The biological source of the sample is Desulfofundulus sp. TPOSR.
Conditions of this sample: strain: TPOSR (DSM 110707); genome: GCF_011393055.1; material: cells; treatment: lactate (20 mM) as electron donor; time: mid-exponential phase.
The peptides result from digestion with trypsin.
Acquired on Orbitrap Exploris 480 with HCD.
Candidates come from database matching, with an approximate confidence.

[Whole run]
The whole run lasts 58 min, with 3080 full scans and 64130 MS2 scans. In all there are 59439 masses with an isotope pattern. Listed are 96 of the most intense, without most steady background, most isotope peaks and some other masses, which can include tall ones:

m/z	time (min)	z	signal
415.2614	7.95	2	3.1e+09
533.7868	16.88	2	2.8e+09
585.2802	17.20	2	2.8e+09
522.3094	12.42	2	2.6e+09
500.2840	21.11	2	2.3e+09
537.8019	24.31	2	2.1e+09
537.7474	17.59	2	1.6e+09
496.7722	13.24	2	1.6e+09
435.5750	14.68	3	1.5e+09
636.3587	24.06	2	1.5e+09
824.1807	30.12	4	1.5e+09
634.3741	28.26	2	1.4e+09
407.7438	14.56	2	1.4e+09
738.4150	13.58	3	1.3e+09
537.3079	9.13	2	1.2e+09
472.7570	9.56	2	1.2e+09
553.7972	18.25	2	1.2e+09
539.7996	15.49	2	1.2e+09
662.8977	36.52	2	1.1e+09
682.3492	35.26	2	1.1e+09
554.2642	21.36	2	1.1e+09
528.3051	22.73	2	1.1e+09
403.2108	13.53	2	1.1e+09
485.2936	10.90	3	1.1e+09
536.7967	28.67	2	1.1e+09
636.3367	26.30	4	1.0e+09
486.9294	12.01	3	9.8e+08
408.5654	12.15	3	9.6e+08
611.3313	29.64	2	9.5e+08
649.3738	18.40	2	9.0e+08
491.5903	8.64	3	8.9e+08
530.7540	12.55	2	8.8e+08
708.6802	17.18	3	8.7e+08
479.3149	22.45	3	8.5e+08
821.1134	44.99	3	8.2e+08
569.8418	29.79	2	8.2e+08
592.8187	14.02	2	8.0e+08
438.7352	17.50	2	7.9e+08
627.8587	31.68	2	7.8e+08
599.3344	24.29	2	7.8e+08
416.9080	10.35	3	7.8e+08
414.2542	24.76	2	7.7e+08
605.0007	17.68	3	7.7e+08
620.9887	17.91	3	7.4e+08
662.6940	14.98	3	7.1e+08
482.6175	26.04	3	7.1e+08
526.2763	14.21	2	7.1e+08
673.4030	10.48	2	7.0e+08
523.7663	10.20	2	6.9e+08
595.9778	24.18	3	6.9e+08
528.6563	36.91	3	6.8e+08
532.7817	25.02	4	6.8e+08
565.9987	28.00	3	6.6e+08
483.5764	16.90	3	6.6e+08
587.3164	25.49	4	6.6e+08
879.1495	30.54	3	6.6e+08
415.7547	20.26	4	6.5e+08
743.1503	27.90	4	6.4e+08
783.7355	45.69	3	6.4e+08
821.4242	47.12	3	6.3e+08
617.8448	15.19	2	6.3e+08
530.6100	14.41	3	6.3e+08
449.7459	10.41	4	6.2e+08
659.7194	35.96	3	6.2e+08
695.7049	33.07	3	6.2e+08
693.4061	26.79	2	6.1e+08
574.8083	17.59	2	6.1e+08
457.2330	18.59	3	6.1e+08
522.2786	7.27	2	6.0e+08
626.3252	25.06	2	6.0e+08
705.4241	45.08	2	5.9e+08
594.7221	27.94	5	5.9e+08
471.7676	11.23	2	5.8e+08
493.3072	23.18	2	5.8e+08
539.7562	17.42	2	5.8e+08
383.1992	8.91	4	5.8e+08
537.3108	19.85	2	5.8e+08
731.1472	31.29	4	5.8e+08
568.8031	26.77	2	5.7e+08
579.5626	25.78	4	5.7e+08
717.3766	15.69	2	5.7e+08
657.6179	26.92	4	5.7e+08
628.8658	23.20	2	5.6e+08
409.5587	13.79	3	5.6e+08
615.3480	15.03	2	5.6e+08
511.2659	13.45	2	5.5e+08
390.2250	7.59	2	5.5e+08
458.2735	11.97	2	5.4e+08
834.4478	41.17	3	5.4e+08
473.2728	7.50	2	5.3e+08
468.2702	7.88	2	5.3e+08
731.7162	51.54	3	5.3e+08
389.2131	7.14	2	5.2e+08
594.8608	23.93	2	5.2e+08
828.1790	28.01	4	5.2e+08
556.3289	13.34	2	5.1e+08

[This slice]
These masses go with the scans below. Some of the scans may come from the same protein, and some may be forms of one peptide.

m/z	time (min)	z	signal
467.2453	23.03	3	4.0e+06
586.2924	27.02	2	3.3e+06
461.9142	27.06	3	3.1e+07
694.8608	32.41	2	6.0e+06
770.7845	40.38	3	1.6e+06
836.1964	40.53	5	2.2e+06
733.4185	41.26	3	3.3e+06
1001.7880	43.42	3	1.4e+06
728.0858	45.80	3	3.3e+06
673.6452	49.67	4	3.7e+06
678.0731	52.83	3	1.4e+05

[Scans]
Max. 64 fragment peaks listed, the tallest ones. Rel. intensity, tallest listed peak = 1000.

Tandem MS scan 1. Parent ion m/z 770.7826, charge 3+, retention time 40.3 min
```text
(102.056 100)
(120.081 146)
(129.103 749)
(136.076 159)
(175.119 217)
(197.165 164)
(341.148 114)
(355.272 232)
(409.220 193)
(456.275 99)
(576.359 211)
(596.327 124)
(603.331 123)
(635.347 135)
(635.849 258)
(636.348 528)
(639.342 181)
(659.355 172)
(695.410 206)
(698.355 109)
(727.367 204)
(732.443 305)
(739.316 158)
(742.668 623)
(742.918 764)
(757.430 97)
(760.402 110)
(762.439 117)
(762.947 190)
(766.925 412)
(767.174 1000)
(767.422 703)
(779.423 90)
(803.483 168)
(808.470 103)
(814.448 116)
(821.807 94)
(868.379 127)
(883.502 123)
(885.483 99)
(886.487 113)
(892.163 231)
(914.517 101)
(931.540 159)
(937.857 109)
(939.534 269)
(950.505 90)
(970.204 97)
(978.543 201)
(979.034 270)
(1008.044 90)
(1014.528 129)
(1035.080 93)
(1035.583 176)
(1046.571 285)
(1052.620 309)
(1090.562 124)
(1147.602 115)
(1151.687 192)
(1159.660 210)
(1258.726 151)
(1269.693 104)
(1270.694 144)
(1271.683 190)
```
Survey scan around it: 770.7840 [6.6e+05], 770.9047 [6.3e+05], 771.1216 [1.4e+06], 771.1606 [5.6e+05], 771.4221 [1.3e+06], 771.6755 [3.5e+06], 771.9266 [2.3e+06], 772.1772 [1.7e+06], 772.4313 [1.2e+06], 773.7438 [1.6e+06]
Best match: KILPENPFIVLDQAGVGKLMK
Reliability: almost certain
Protein: Pyruvate, phosphate dikinase (SAMN02745219_00017, A0A1M6A5N3, Desulfofundulus thermosubterraneus)
Identified fragments:
- 102.056: imm. E
- 120.081: imm. F
- 129.103: y1-18
- 341.148: int PEN
- 355.272: b3
- 576.359: y5
- 695.410: b6
- 698.355: int PENPFI
- 732.443: y7
- 803.483: y8
- 808.470: y15^2
- 914.517: y9-17
- 931.540: y9
- 939.534: b8
- 978.543: y18^2
- 1035.080: y19^2
- 1035.583: b9-17
- 1046.571: y10
- 1052.620: b9
- 1151.687: b10
- 1159.660: y11
- 1258.726: y12

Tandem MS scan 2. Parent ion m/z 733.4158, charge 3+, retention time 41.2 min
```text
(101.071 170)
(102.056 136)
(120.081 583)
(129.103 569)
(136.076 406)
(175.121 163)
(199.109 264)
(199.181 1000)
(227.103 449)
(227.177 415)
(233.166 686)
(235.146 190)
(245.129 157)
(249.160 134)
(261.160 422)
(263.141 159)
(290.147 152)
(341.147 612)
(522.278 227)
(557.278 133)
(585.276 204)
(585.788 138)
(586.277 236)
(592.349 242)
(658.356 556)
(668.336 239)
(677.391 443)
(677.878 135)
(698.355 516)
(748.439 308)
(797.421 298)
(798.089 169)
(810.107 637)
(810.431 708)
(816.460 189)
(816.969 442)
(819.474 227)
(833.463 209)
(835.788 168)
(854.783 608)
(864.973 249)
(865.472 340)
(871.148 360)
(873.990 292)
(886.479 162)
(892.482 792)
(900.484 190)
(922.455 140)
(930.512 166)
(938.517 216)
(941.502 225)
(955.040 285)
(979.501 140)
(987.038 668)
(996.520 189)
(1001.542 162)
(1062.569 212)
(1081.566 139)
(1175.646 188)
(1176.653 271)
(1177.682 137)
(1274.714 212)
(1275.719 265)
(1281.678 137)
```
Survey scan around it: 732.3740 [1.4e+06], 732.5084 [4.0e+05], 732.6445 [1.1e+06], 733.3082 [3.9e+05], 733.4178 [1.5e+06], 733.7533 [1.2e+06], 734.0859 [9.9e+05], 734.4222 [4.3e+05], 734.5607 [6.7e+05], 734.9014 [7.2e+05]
Best match: ILPENPFIVLDQAGVGKLM[Oxidation]K
Reliability: highly likely
Protein: Pyruvate, phosphate dikinase (SAMN02745219_00017, A0A1M6A5N3, Desulfofundulus thermosubterraneus)
Identified fragments:
- 101.071: imm. Q
- 102.056: imm. E
- 120.081: imm. F
- 129.103: y1-18
- 199.181: a2
- 227.177: b2
- 341.147: int PEN
- 592.349: y5
- 698.355: int PENPFI
- 748.439: y7
- 816.460: y15^2
- 819.474: y8
- 864.973: y16-17^2
- 865.472: y16-17^2 M+1
- 930.512: y9-17
- 1062.569: y10
- 1175.646: y11
- 1176.653: y11 M+1
- 1274.714: y12
- 1275.719: y12 M+1

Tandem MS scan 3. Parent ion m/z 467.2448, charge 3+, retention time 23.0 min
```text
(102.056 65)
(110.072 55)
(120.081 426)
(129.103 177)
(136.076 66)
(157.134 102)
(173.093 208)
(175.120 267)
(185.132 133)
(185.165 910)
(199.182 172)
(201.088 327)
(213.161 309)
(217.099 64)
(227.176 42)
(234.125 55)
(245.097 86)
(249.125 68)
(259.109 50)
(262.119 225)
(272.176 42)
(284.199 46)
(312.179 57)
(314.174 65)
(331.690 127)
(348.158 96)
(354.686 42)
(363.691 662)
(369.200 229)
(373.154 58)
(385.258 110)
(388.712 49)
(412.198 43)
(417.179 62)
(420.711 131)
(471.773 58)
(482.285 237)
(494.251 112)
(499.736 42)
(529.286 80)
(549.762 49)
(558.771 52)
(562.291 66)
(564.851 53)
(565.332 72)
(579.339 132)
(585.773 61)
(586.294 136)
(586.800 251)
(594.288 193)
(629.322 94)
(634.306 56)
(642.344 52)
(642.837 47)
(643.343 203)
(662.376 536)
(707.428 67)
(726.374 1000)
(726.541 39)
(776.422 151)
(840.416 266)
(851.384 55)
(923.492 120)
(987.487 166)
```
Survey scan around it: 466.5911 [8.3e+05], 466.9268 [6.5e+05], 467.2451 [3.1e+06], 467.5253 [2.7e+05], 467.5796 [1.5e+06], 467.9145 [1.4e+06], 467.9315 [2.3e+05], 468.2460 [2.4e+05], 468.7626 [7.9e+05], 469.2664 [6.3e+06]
Best match: VLAEFNPM[Oxidation]LGHR
Reliability: almost certain
Protein: Pyruvate, phosphate dikinase (SAMN02745219_00017, A0A1M6A5N3, Desulfofundulus thermosubterraneus)
Identified fragments:
- 102.056: imm. E
- 110.072: imm. H
- 120.081: imm. F
- 173.093: int AE-28
- 175.120: y1
- 185.165: a2
- 201.088: int AE
- 213.161: b2
- 217.099: int PM[Oxidation]-28
- 234.125: int FN-28
- 245.097: int PM[Oxidation]
- 262.119: int FN
- 284.199: b3
- 312.179: y2
- 314.174: int LAE
- 331.690: y6-64^2
- 348.158: int AEF
- 363.691: y6^2
- 369.200: y3
- 388.712: y7-64^2
- 412.198: y7-17^2
- 420.711: y7^2
- 482.285: y4
- 494.251: y8^2
- 549.762: y9-18^2
- 558.771: y9^2
- 562.291: y10-64^2
- 585.773: y10-17^2
- 594.288: y10^2
- 629.322: y5
- 662.376: y6-64
- 726.374: y6
- 776.422: y7-64
- 840.416: y7
- 923.492: y8-64
- 987.487: y8

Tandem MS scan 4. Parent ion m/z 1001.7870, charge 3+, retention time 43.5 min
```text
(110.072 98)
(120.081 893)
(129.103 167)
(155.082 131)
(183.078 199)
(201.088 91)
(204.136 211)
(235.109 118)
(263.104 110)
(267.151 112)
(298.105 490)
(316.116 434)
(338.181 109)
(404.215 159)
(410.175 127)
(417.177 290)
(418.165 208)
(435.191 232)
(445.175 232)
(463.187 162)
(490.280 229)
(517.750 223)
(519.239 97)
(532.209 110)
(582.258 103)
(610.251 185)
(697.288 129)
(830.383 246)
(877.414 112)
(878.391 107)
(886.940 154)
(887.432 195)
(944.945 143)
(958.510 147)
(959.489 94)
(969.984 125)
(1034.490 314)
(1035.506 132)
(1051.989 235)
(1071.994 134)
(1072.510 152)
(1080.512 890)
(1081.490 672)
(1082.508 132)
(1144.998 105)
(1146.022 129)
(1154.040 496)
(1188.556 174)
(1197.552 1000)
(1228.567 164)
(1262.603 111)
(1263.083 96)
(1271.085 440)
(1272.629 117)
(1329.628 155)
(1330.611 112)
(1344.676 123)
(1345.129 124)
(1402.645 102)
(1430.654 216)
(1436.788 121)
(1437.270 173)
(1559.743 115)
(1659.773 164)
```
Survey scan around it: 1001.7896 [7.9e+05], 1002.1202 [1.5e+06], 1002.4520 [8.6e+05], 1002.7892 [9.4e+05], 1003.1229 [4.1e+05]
Best match: EADFFSFGTNDLTQTTFGFSRDDAEGK
Reliability: almost certain
Protein: Pyruvate, phosphate dikinase (SAMN02745219_00017, A0A1M6A5N3, Desulfofundulus thermosubterraneus)
Identified fragments:
- 120.081: imm. F
- 129.103: y1-18
- 183.078: b2-18
- 201.088: b2
- 204.136: y2
- 235.109: int FS
- 263.104: int DF
- 298.105: b3-18
- 316.116: b3
- 404.215: y4
- 410.175: int DFF
- 435.191: a4
- 445.175: b4-18
- 463.187: b4
- 519.239: y5
- 582.258: a5
- 610.251: b5
- 697.288: b6
- 830.383: y15^2
- 877.414: y8
- 886.940: y16^2
- 1051.989: y19^2
- 1071.994: y20-17^2
- 1080.512: y20^2
- 1081.490: y10
- 1154.040: y21^2
- 1188.556: y22-18^2
- 1197.552: y22^2
- 1228.567: y11
- 1271.085: y23^2
- 1329.628: y12
- 1430.654: y13
- 1659.773: y15

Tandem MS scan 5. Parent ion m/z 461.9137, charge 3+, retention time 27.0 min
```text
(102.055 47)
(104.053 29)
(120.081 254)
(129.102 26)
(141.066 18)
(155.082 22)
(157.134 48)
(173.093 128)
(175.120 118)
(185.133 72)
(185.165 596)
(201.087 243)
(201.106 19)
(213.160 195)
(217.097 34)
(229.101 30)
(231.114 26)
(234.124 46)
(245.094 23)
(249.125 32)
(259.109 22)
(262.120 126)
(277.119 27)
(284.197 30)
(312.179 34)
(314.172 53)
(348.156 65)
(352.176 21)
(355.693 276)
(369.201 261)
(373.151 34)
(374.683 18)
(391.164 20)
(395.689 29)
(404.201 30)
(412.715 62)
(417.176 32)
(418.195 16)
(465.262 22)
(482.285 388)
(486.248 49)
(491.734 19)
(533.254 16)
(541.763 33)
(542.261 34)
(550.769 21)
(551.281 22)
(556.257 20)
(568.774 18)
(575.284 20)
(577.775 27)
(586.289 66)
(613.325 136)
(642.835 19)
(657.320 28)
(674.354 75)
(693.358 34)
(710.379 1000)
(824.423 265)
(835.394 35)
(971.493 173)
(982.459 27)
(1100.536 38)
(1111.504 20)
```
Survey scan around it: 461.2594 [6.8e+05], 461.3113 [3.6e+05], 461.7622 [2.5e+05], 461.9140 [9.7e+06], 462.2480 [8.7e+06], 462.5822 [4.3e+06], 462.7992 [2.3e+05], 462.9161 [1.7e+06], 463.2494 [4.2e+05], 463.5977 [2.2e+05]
Compared with scan 3, the neutral mass is about 15.99 Da lighter. Recurring here: that scan's b2, b3, y1, y2, y3 and y4. Shifted by that mass, divided by the ion's charge: scan 3's y5 to 613.325, y6 to 710.379, y6^2 to 355.693, y7 to 824.423, y7^2 to 412.715.
Best match: VLAEFNPMLGHR
Reliability: almost certain
Protein: Pyruvate, phosphate dikinase (SAMN02745219_00017, A0A1M6A5N3, Desulfofundulus thermosubterraneus)
Identified fragments:
- 102.055: imm. E
- 104.053: imm. M
- 120.081: imm. F
- 173.093: int AE-28
- 175.120: y1
- 185.165: a2
- 201.087: int AE
- 201.106: int PM-28
- 213.160: b2
- 229.101: int PM
- 234.124: int FN-28
- 249.125: int EF-28
- 259.109: int EF-18
- 262.120: int FN
- 277.119: int EF
- 284.197: b3
- 312.179: y2
- 314.172: int LAE
- 348.156: int AEF
- 352.176: y3-17
- 355.693: y6^2
- 369.201: y3
- 373.151: int EFN-18
- 391.164: int EFN
- 404.201: y7-17^2
- 412.715: y7^2
- 465.262: y4-17
- 482.285: y4
- 486.248: y8^2
- 541.763: y9-18^2
- 542.261: y9-17^2
- 550.769: y9^2
- 577.775: y10-17^2
- 586.289: y10^2
- 613.325: y5
- 642.835: y11^2
- 657.320: b6-17
- 674.354: b6
- 693.358: y6-17
- 710.379: y6
- 824.423: y7
- 971.493: y8
- 1100.536: y9

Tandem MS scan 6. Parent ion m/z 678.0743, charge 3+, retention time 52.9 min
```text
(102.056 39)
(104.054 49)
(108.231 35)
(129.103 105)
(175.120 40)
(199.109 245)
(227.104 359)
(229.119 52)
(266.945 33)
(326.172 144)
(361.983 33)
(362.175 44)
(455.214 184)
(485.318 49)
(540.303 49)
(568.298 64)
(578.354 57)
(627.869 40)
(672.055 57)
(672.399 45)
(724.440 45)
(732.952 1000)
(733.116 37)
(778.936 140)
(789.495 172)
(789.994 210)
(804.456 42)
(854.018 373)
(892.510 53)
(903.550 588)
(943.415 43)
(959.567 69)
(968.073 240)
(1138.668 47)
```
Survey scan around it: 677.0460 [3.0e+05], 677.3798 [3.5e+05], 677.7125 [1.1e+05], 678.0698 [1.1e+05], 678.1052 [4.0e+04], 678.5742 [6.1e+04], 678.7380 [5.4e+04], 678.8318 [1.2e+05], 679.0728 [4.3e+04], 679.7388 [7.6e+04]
Best match: PEVEIPLVGEVRELALLR
Reliability: highly likely
Protein: Pyruvate, phosphate dikinase (SAMN02745219_00017, A0A1M6A5N3, Desulfofundulus thermosubterraneus)
Identified fragments:
- 102.056: imm. E
- 175.120: y1
- 199.109: a2
- 227.104: b2
- 229.119: int EV
- 326.172: b3
- 455.214: b4
- 485.318: y8^2
- 540.303: a5
- 568.298: b5
- 578.354: y10^2
- 672.399: p-17^3
- 724.440: y13-17^2
- 732.952: y13^2
- 789.495: y14^2
- 789.994: y14^2 M+1
- 854.018: y15^2
- 903.550: y16^2
- 959.567: y17-17^2
- 968.073: y17^2
- 1138.668: y10-17

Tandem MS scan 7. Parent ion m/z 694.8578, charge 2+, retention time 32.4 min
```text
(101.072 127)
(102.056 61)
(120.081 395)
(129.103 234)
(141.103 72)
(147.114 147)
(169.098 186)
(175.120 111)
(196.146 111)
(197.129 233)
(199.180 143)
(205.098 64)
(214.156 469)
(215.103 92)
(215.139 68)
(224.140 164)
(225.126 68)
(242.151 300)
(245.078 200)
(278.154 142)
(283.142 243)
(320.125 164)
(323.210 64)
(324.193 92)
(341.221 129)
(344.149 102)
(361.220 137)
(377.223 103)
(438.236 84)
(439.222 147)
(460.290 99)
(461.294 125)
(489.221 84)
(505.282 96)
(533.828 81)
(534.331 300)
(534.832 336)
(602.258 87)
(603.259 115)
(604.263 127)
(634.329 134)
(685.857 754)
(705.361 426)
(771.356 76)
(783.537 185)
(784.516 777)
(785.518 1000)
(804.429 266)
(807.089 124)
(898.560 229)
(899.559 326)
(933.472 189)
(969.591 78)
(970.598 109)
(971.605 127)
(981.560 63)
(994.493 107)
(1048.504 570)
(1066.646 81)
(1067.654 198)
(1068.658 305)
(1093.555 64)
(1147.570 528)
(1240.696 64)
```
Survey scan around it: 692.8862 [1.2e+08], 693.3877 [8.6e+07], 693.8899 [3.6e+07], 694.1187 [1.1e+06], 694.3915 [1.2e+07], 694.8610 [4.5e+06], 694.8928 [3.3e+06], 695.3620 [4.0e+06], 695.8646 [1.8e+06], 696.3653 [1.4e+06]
Best match: QLVDEVAEQVMK
Reliability: almost certain
Protein: Pyruvate, phosphate dikinase (SAMN02745219_00017, A0A1M6A5N3, Desulfofundulus thermosubterraneus)
Identified fragments:
- 101.072: a1
- 102.056: imm. E
- 129.103: y1-18
- 147.114: y1
- 214.156: a2
- 215.103: int VD
- 224.140: b2-18
- 225.126: b2-17
- 242.151: b2
- 245.078: int DE
- 278.154: y2
- 323.210: b3-18
- 324.193: b3-17
- 341.221: b3
- 344.149: int VDE
- 377.223: y3
- 438.236: b4-18
- 439.222: b4-17
- 505.282: y4
- 634.329: y5
- 685.857: p-18^2
- 705.361: y6
- 804.429: y7
- 933.472: y8
- 994.493: b9-18
- 1048.504: y9
- 1093.555: b10-18
- 1147.570: y10

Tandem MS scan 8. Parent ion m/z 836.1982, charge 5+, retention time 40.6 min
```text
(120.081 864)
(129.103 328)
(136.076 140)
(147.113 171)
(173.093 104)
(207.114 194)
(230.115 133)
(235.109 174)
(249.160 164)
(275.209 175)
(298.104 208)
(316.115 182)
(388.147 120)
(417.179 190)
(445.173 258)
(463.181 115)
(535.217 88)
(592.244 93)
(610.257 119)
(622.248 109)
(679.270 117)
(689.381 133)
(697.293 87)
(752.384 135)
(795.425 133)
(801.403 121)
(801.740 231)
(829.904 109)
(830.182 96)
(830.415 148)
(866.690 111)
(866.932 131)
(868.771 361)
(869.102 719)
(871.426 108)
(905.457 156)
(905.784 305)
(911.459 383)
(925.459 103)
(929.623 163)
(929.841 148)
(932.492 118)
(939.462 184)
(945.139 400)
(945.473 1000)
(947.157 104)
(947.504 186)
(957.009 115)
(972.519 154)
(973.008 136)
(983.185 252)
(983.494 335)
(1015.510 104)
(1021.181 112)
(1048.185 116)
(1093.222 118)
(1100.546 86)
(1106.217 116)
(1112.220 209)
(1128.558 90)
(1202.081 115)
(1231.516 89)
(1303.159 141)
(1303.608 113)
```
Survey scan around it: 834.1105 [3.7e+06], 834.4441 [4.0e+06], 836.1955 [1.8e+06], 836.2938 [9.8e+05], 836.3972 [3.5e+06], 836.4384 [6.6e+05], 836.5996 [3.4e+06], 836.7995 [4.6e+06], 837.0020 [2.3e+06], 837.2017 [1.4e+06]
Compared with scan 4, this peptide measures about 1173.62 Da heavier. The peaks in common include scan 4's b3, b4, b5 and b6.
Best match: EADFFSFGTNDLTQTTFGFSRDDAEGKFLHEYVEKK
Reliability: highly likely
Protein: Pyruvate, phosphate dikinase (SAMN02745219_00017, A0A1M6A5N3, Desulfofundulus thermosubterraneus)
Identified fragments:
- 120.081: imm. F
- 129.103: y1-18
- 136.076: imm. Y
- 147.113: y1
- 173.093: a2
- 275.209: y2
- 298.104: b3-18
- 316.115: b3
- 388.147: int GTND
- 445.173: b4-18
- 463.181: b4
- 592.244: b5-18
- 610.257: b5
- 679.270: b6-18
- 689.381: y11^2
- 697.293: b6
- 752.384: y19^3
- 795.425: y6
- 801.403: y20^3
- 801.740: y20^3 M+1
- 868.771: y22^3
- 869.102: y22^3 M+1
- 911.459: y23^3
- 932.492: y7
- 945.139: y24^3
- 945.473: y24^3 M+1
- 1021.181: y26^3
- 1231.516: b11

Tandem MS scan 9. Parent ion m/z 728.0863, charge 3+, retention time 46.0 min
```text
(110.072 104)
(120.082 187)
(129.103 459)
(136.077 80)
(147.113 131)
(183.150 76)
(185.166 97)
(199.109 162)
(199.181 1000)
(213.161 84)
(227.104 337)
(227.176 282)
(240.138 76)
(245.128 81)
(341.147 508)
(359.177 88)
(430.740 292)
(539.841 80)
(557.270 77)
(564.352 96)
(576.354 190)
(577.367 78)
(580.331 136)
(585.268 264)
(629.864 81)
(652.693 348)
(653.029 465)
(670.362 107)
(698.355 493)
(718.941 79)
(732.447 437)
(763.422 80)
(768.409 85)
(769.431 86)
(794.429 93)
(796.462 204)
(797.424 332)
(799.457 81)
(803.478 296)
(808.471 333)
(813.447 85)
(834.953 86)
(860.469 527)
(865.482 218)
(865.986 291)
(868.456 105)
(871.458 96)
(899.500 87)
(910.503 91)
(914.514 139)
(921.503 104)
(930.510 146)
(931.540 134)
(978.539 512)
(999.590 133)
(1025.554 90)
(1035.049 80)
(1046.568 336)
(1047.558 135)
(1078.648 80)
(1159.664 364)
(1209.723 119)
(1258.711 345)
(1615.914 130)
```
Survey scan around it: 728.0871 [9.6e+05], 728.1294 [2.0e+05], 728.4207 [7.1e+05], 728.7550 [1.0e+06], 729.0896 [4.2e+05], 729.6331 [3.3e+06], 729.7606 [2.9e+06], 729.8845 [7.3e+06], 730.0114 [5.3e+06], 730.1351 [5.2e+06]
Against scan 2, the neutral mass is about 15.99 Da lighter. Recurring here: that scan's b2. Moved by the same mass: that scan's y5 to 576.354, y7 to 732.447, y8 to 803.478, y10 to 1046.568, y11 to 1159.664.
Best match: ILPENPFIVLDQAGVGKLMK
Reliability: almost certain
Protein: Pyruvate, phosphate dikinase (SAMN02745219_00017, A0A1M6A5N3, Desulfofundulus thermosubterraneus)
Identified fragments:
- 120.082: imm. F
- 129.103: y1-18
- 147.113: y1
- 185.166: int IV-28
- 199.109: int PE-28
- 199.181: a2
- 213.161: int IV
- 227.104: int PE
- 227.176: b2
- 245.128: int PF
- 341.147: int PEN
- 576.354: y5
- 580.331: y11^2
- 585.268: int PENPF
- 629.864: y12^2
- 652.693: y18^3
- 653.029: y18^3 M+1
- 698.355: int PENPFI
- 732.447: y7
- 799.457: y15-18^2
- 803.478: y8
- 808.471: y15^2
- 865.482: y16^2
- 865.986: y16^2 M+1
- 914.514: y9-17
- 921.503: y17-17^2
- 931.540: y9
- 978.539: y18^2
- 1046.568: y10
- 1159.664: y11
- 1258.711: y12
- 1615.914: y15

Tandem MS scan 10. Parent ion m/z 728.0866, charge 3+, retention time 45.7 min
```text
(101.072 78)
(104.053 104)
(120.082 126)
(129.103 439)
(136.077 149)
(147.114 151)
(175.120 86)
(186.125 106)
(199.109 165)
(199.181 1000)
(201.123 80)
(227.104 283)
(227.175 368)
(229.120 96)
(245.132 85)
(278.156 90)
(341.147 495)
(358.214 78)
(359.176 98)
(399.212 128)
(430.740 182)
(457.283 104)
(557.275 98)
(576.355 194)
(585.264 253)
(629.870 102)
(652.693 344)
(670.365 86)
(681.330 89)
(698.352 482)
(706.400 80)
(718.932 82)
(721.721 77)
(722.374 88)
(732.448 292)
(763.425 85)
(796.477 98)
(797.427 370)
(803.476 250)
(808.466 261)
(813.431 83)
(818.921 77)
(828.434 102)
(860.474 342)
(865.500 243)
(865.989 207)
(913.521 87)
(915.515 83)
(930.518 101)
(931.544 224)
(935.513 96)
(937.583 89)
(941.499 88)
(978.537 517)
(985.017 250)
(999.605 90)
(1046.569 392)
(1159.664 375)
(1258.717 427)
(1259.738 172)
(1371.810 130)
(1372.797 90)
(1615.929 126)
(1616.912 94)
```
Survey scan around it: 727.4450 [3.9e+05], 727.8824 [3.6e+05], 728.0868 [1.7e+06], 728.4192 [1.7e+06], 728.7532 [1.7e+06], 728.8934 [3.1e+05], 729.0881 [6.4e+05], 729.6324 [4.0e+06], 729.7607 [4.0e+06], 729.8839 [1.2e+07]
The same precursor as scan 9 and at about the same time. Shared peaks include scan 9's y11, y12, y12^2, y15, y15^2, y16^2, y18^2 and y18^3.
Best match: ILPENPFIVLDQAGVGKLMK
Reliability: almost certain
Protein: Pyruvate, phosphate dikinase (SAMN02745219_00017, A0A1M6A5N3, Desulfofundulus thermosubterraneus)
Identified fragments:
- 101.072: imm. Q
- 104.053: imm. M
- 120.082: imm. F
- 129.103: y1-18
- 147.114: y1
- 186.125: int GK
- 199.109: int PE-28
- 199.181: a2
- 201.123: int LD-28
- 227.104: int PE
- 227.175: b2
- 229.120: int LD
- 245.132: int PF
- 278.156: y2
- 341.147: int PEN
- 358.214: y7-17^2
- 359.176: int NPF
- 457.283: int PFIV
- 576.355: y5
- 629.870: y12^2
- 652.693: y18^3
- 698.352: int PENPFI
- 732.448: y7
- 803.476: y8
- 808.466: y15^2
- 865.500: y16^2
- 931.544: y9
- 978.537: y18^2
- 1046.569: y10
- 1159.664: y11
- 1258.717: y12
- 1371.810: y13
- 1615.929: y15

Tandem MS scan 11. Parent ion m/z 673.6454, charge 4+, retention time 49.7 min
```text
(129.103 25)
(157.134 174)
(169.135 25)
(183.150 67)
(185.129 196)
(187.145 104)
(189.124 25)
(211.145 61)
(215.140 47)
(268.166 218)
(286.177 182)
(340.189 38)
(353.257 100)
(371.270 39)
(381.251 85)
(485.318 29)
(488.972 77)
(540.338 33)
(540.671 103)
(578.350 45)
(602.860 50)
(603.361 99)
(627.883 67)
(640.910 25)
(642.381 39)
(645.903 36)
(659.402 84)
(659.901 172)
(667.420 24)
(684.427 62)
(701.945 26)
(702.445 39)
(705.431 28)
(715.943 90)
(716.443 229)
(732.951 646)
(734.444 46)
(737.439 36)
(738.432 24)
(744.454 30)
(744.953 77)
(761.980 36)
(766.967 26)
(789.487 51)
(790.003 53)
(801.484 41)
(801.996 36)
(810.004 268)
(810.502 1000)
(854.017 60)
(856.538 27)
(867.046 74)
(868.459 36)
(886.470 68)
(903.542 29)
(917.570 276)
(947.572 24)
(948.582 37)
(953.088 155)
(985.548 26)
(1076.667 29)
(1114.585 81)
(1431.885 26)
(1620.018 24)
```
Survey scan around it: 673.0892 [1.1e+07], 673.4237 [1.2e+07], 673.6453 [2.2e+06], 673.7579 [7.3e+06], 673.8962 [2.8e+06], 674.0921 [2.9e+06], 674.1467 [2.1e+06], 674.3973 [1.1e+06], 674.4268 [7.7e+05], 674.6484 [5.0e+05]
Against scan 6, this peptide measures about 659.35 Da heavier. Shared peaks include that scan's y8^2, y10^2, y13^2, y14^2, y15^2 and y16^2. Shifted by that mass: scan 6's b2 to 886.470 (b8 here), b4 to 1114.585 (b10 here).
Best match: EGVKVFPEVEIPLVGEVRELALLR
Reliability: highly likely
Protein: Pyruvate, phosphate dikinase (SAMN02745219_00017, A0A1M6A5N3, Desulfofundulus thermosubterraneus)
Identified fragments:
- 340.189: int EIP
- 485.318: y8^2
- 488.972: y13^3
- 578.350: y10^2
- 627.883: y11^2
- 684.427: y12^2
- 732.951: y13^2
- 789.487: y14^2
- 854.017: y15^2
- 868.459: b8-18
- 886.470: b8
- 903.542: y16^2
- 985.548: b9
- 1114.585: b10

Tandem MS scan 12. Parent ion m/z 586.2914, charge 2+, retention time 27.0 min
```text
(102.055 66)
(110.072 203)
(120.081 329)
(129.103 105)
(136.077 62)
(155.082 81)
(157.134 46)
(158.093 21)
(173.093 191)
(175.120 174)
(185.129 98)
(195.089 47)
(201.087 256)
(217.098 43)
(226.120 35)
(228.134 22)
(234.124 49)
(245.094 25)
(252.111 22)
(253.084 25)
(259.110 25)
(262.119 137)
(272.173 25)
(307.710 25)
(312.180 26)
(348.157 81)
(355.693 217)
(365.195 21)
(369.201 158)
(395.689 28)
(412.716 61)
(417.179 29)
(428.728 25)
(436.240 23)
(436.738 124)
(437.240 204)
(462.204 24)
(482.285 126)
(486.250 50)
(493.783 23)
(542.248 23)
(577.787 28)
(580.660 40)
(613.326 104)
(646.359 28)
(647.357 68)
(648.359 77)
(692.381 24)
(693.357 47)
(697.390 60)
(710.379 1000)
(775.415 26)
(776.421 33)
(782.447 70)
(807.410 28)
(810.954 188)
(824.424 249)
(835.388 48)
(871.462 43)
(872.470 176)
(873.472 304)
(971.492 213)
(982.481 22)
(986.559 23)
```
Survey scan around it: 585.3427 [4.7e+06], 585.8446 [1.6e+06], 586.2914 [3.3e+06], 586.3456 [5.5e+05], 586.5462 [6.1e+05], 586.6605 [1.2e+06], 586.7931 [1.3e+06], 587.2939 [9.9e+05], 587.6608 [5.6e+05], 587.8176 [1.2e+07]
Compared with scan 5, this peptide measures about 212.15 Da lighter. Shared peaks include that scan's y4, y5, y6, y6^2, y7, y7^2, y8 and y8^2. Moved by the same mass: scan 5's b6 to 462.204 (b4 here).
Best match: AEFNPMLGHR
Reliability: almost certain
Protein: Pyruvate, phosphate dikinase (SAMN02745219_00017, A0A1M6A5N3, Desulfofundulus thermosubterraneus)
Identified fragments:
- 102.055: imm. E
- 110.072: imm. H
- 120.081: imm. F
- 158.093: y1-17
- 173.093: a2
- 175.120: y1
- 195.089: int GH
- 201.087: b2
- 234.124: int FN-28
- 262.119: int FN
- 312.180: y2
- 348.157: b3
- 355.693: y6^2
- 369.201: y3
- 412.716: y7^2
- 462.204: b4
- 482.285: y4
- 486.250: y8^2
- 613.326: y5
- 693.357: y6-17
- 710.379: y6
- 824.424: y7
- 971.492: y8

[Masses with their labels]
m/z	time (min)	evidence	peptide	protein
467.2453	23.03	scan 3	VLAEFNPM[Oxidation]LGHR	Pyruvate, phosphate dikinase (A0A1M6A5N3)
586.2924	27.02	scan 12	AEFNPMLGHR	Pyruvate, phosphate dikinase (A0A1M6A5N3)
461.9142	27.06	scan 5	VLAEFNPMLGHR	Pyruvate, phosphate dikinase (A0A1M6A5N3)
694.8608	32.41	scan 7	QLVDEVAEQVMK	Pyruvate, phosphate dikinase (A0A1M6A5N3)
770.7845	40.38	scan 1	KILPENPFIVLDQAGVGKLMK	Pyruvate, phosphate dikinase (A0A1M6A5N3)
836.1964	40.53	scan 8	EADFFSFGTNDLTQTTFGFSRDDAEGKFLHEYVEKK	Pyruvate, phosphate dikinase (A0A1M6A5N3)
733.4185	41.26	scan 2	ILPENPFIVLDQAGVGKLM[Oxidation]K	Pyruvate, phosphate dikinase (A0A1M6A5N3)
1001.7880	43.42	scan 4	EADFFSFGTNDLTQTTFGFSRDDAEGK	Pyruvate, phosphate dikinase (A0A1M6A5N3)
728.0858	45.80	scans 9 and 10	ILPENPFIVLDQAGVGKLMK	Pyruvate, phosphate dikinase (A0A1M6A5N3)
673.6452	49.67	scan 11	EGVKVFPEVEIPLVGEVRELALLR	Pyruvate, phosphate dikinase (A0A1M6A5N3)
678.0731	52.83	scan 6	PEVEIPLVGEVRELALLR	Pyruvate, phosphate dikinase (A0A1M6A5N3)

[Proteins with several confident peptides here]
- Scans 1, 2, 3, 4, 5, 6, 7, 8, 9, 10, 11 and 12: 9 peptides of Pyruvate, phosphate dikinase (SAMN02745219_00017, A0A1M6A5N3, Desulfofundulus thermosubterraneus). These scans cover residues 660-671, 700-735 and 764-819 of its 880 residues.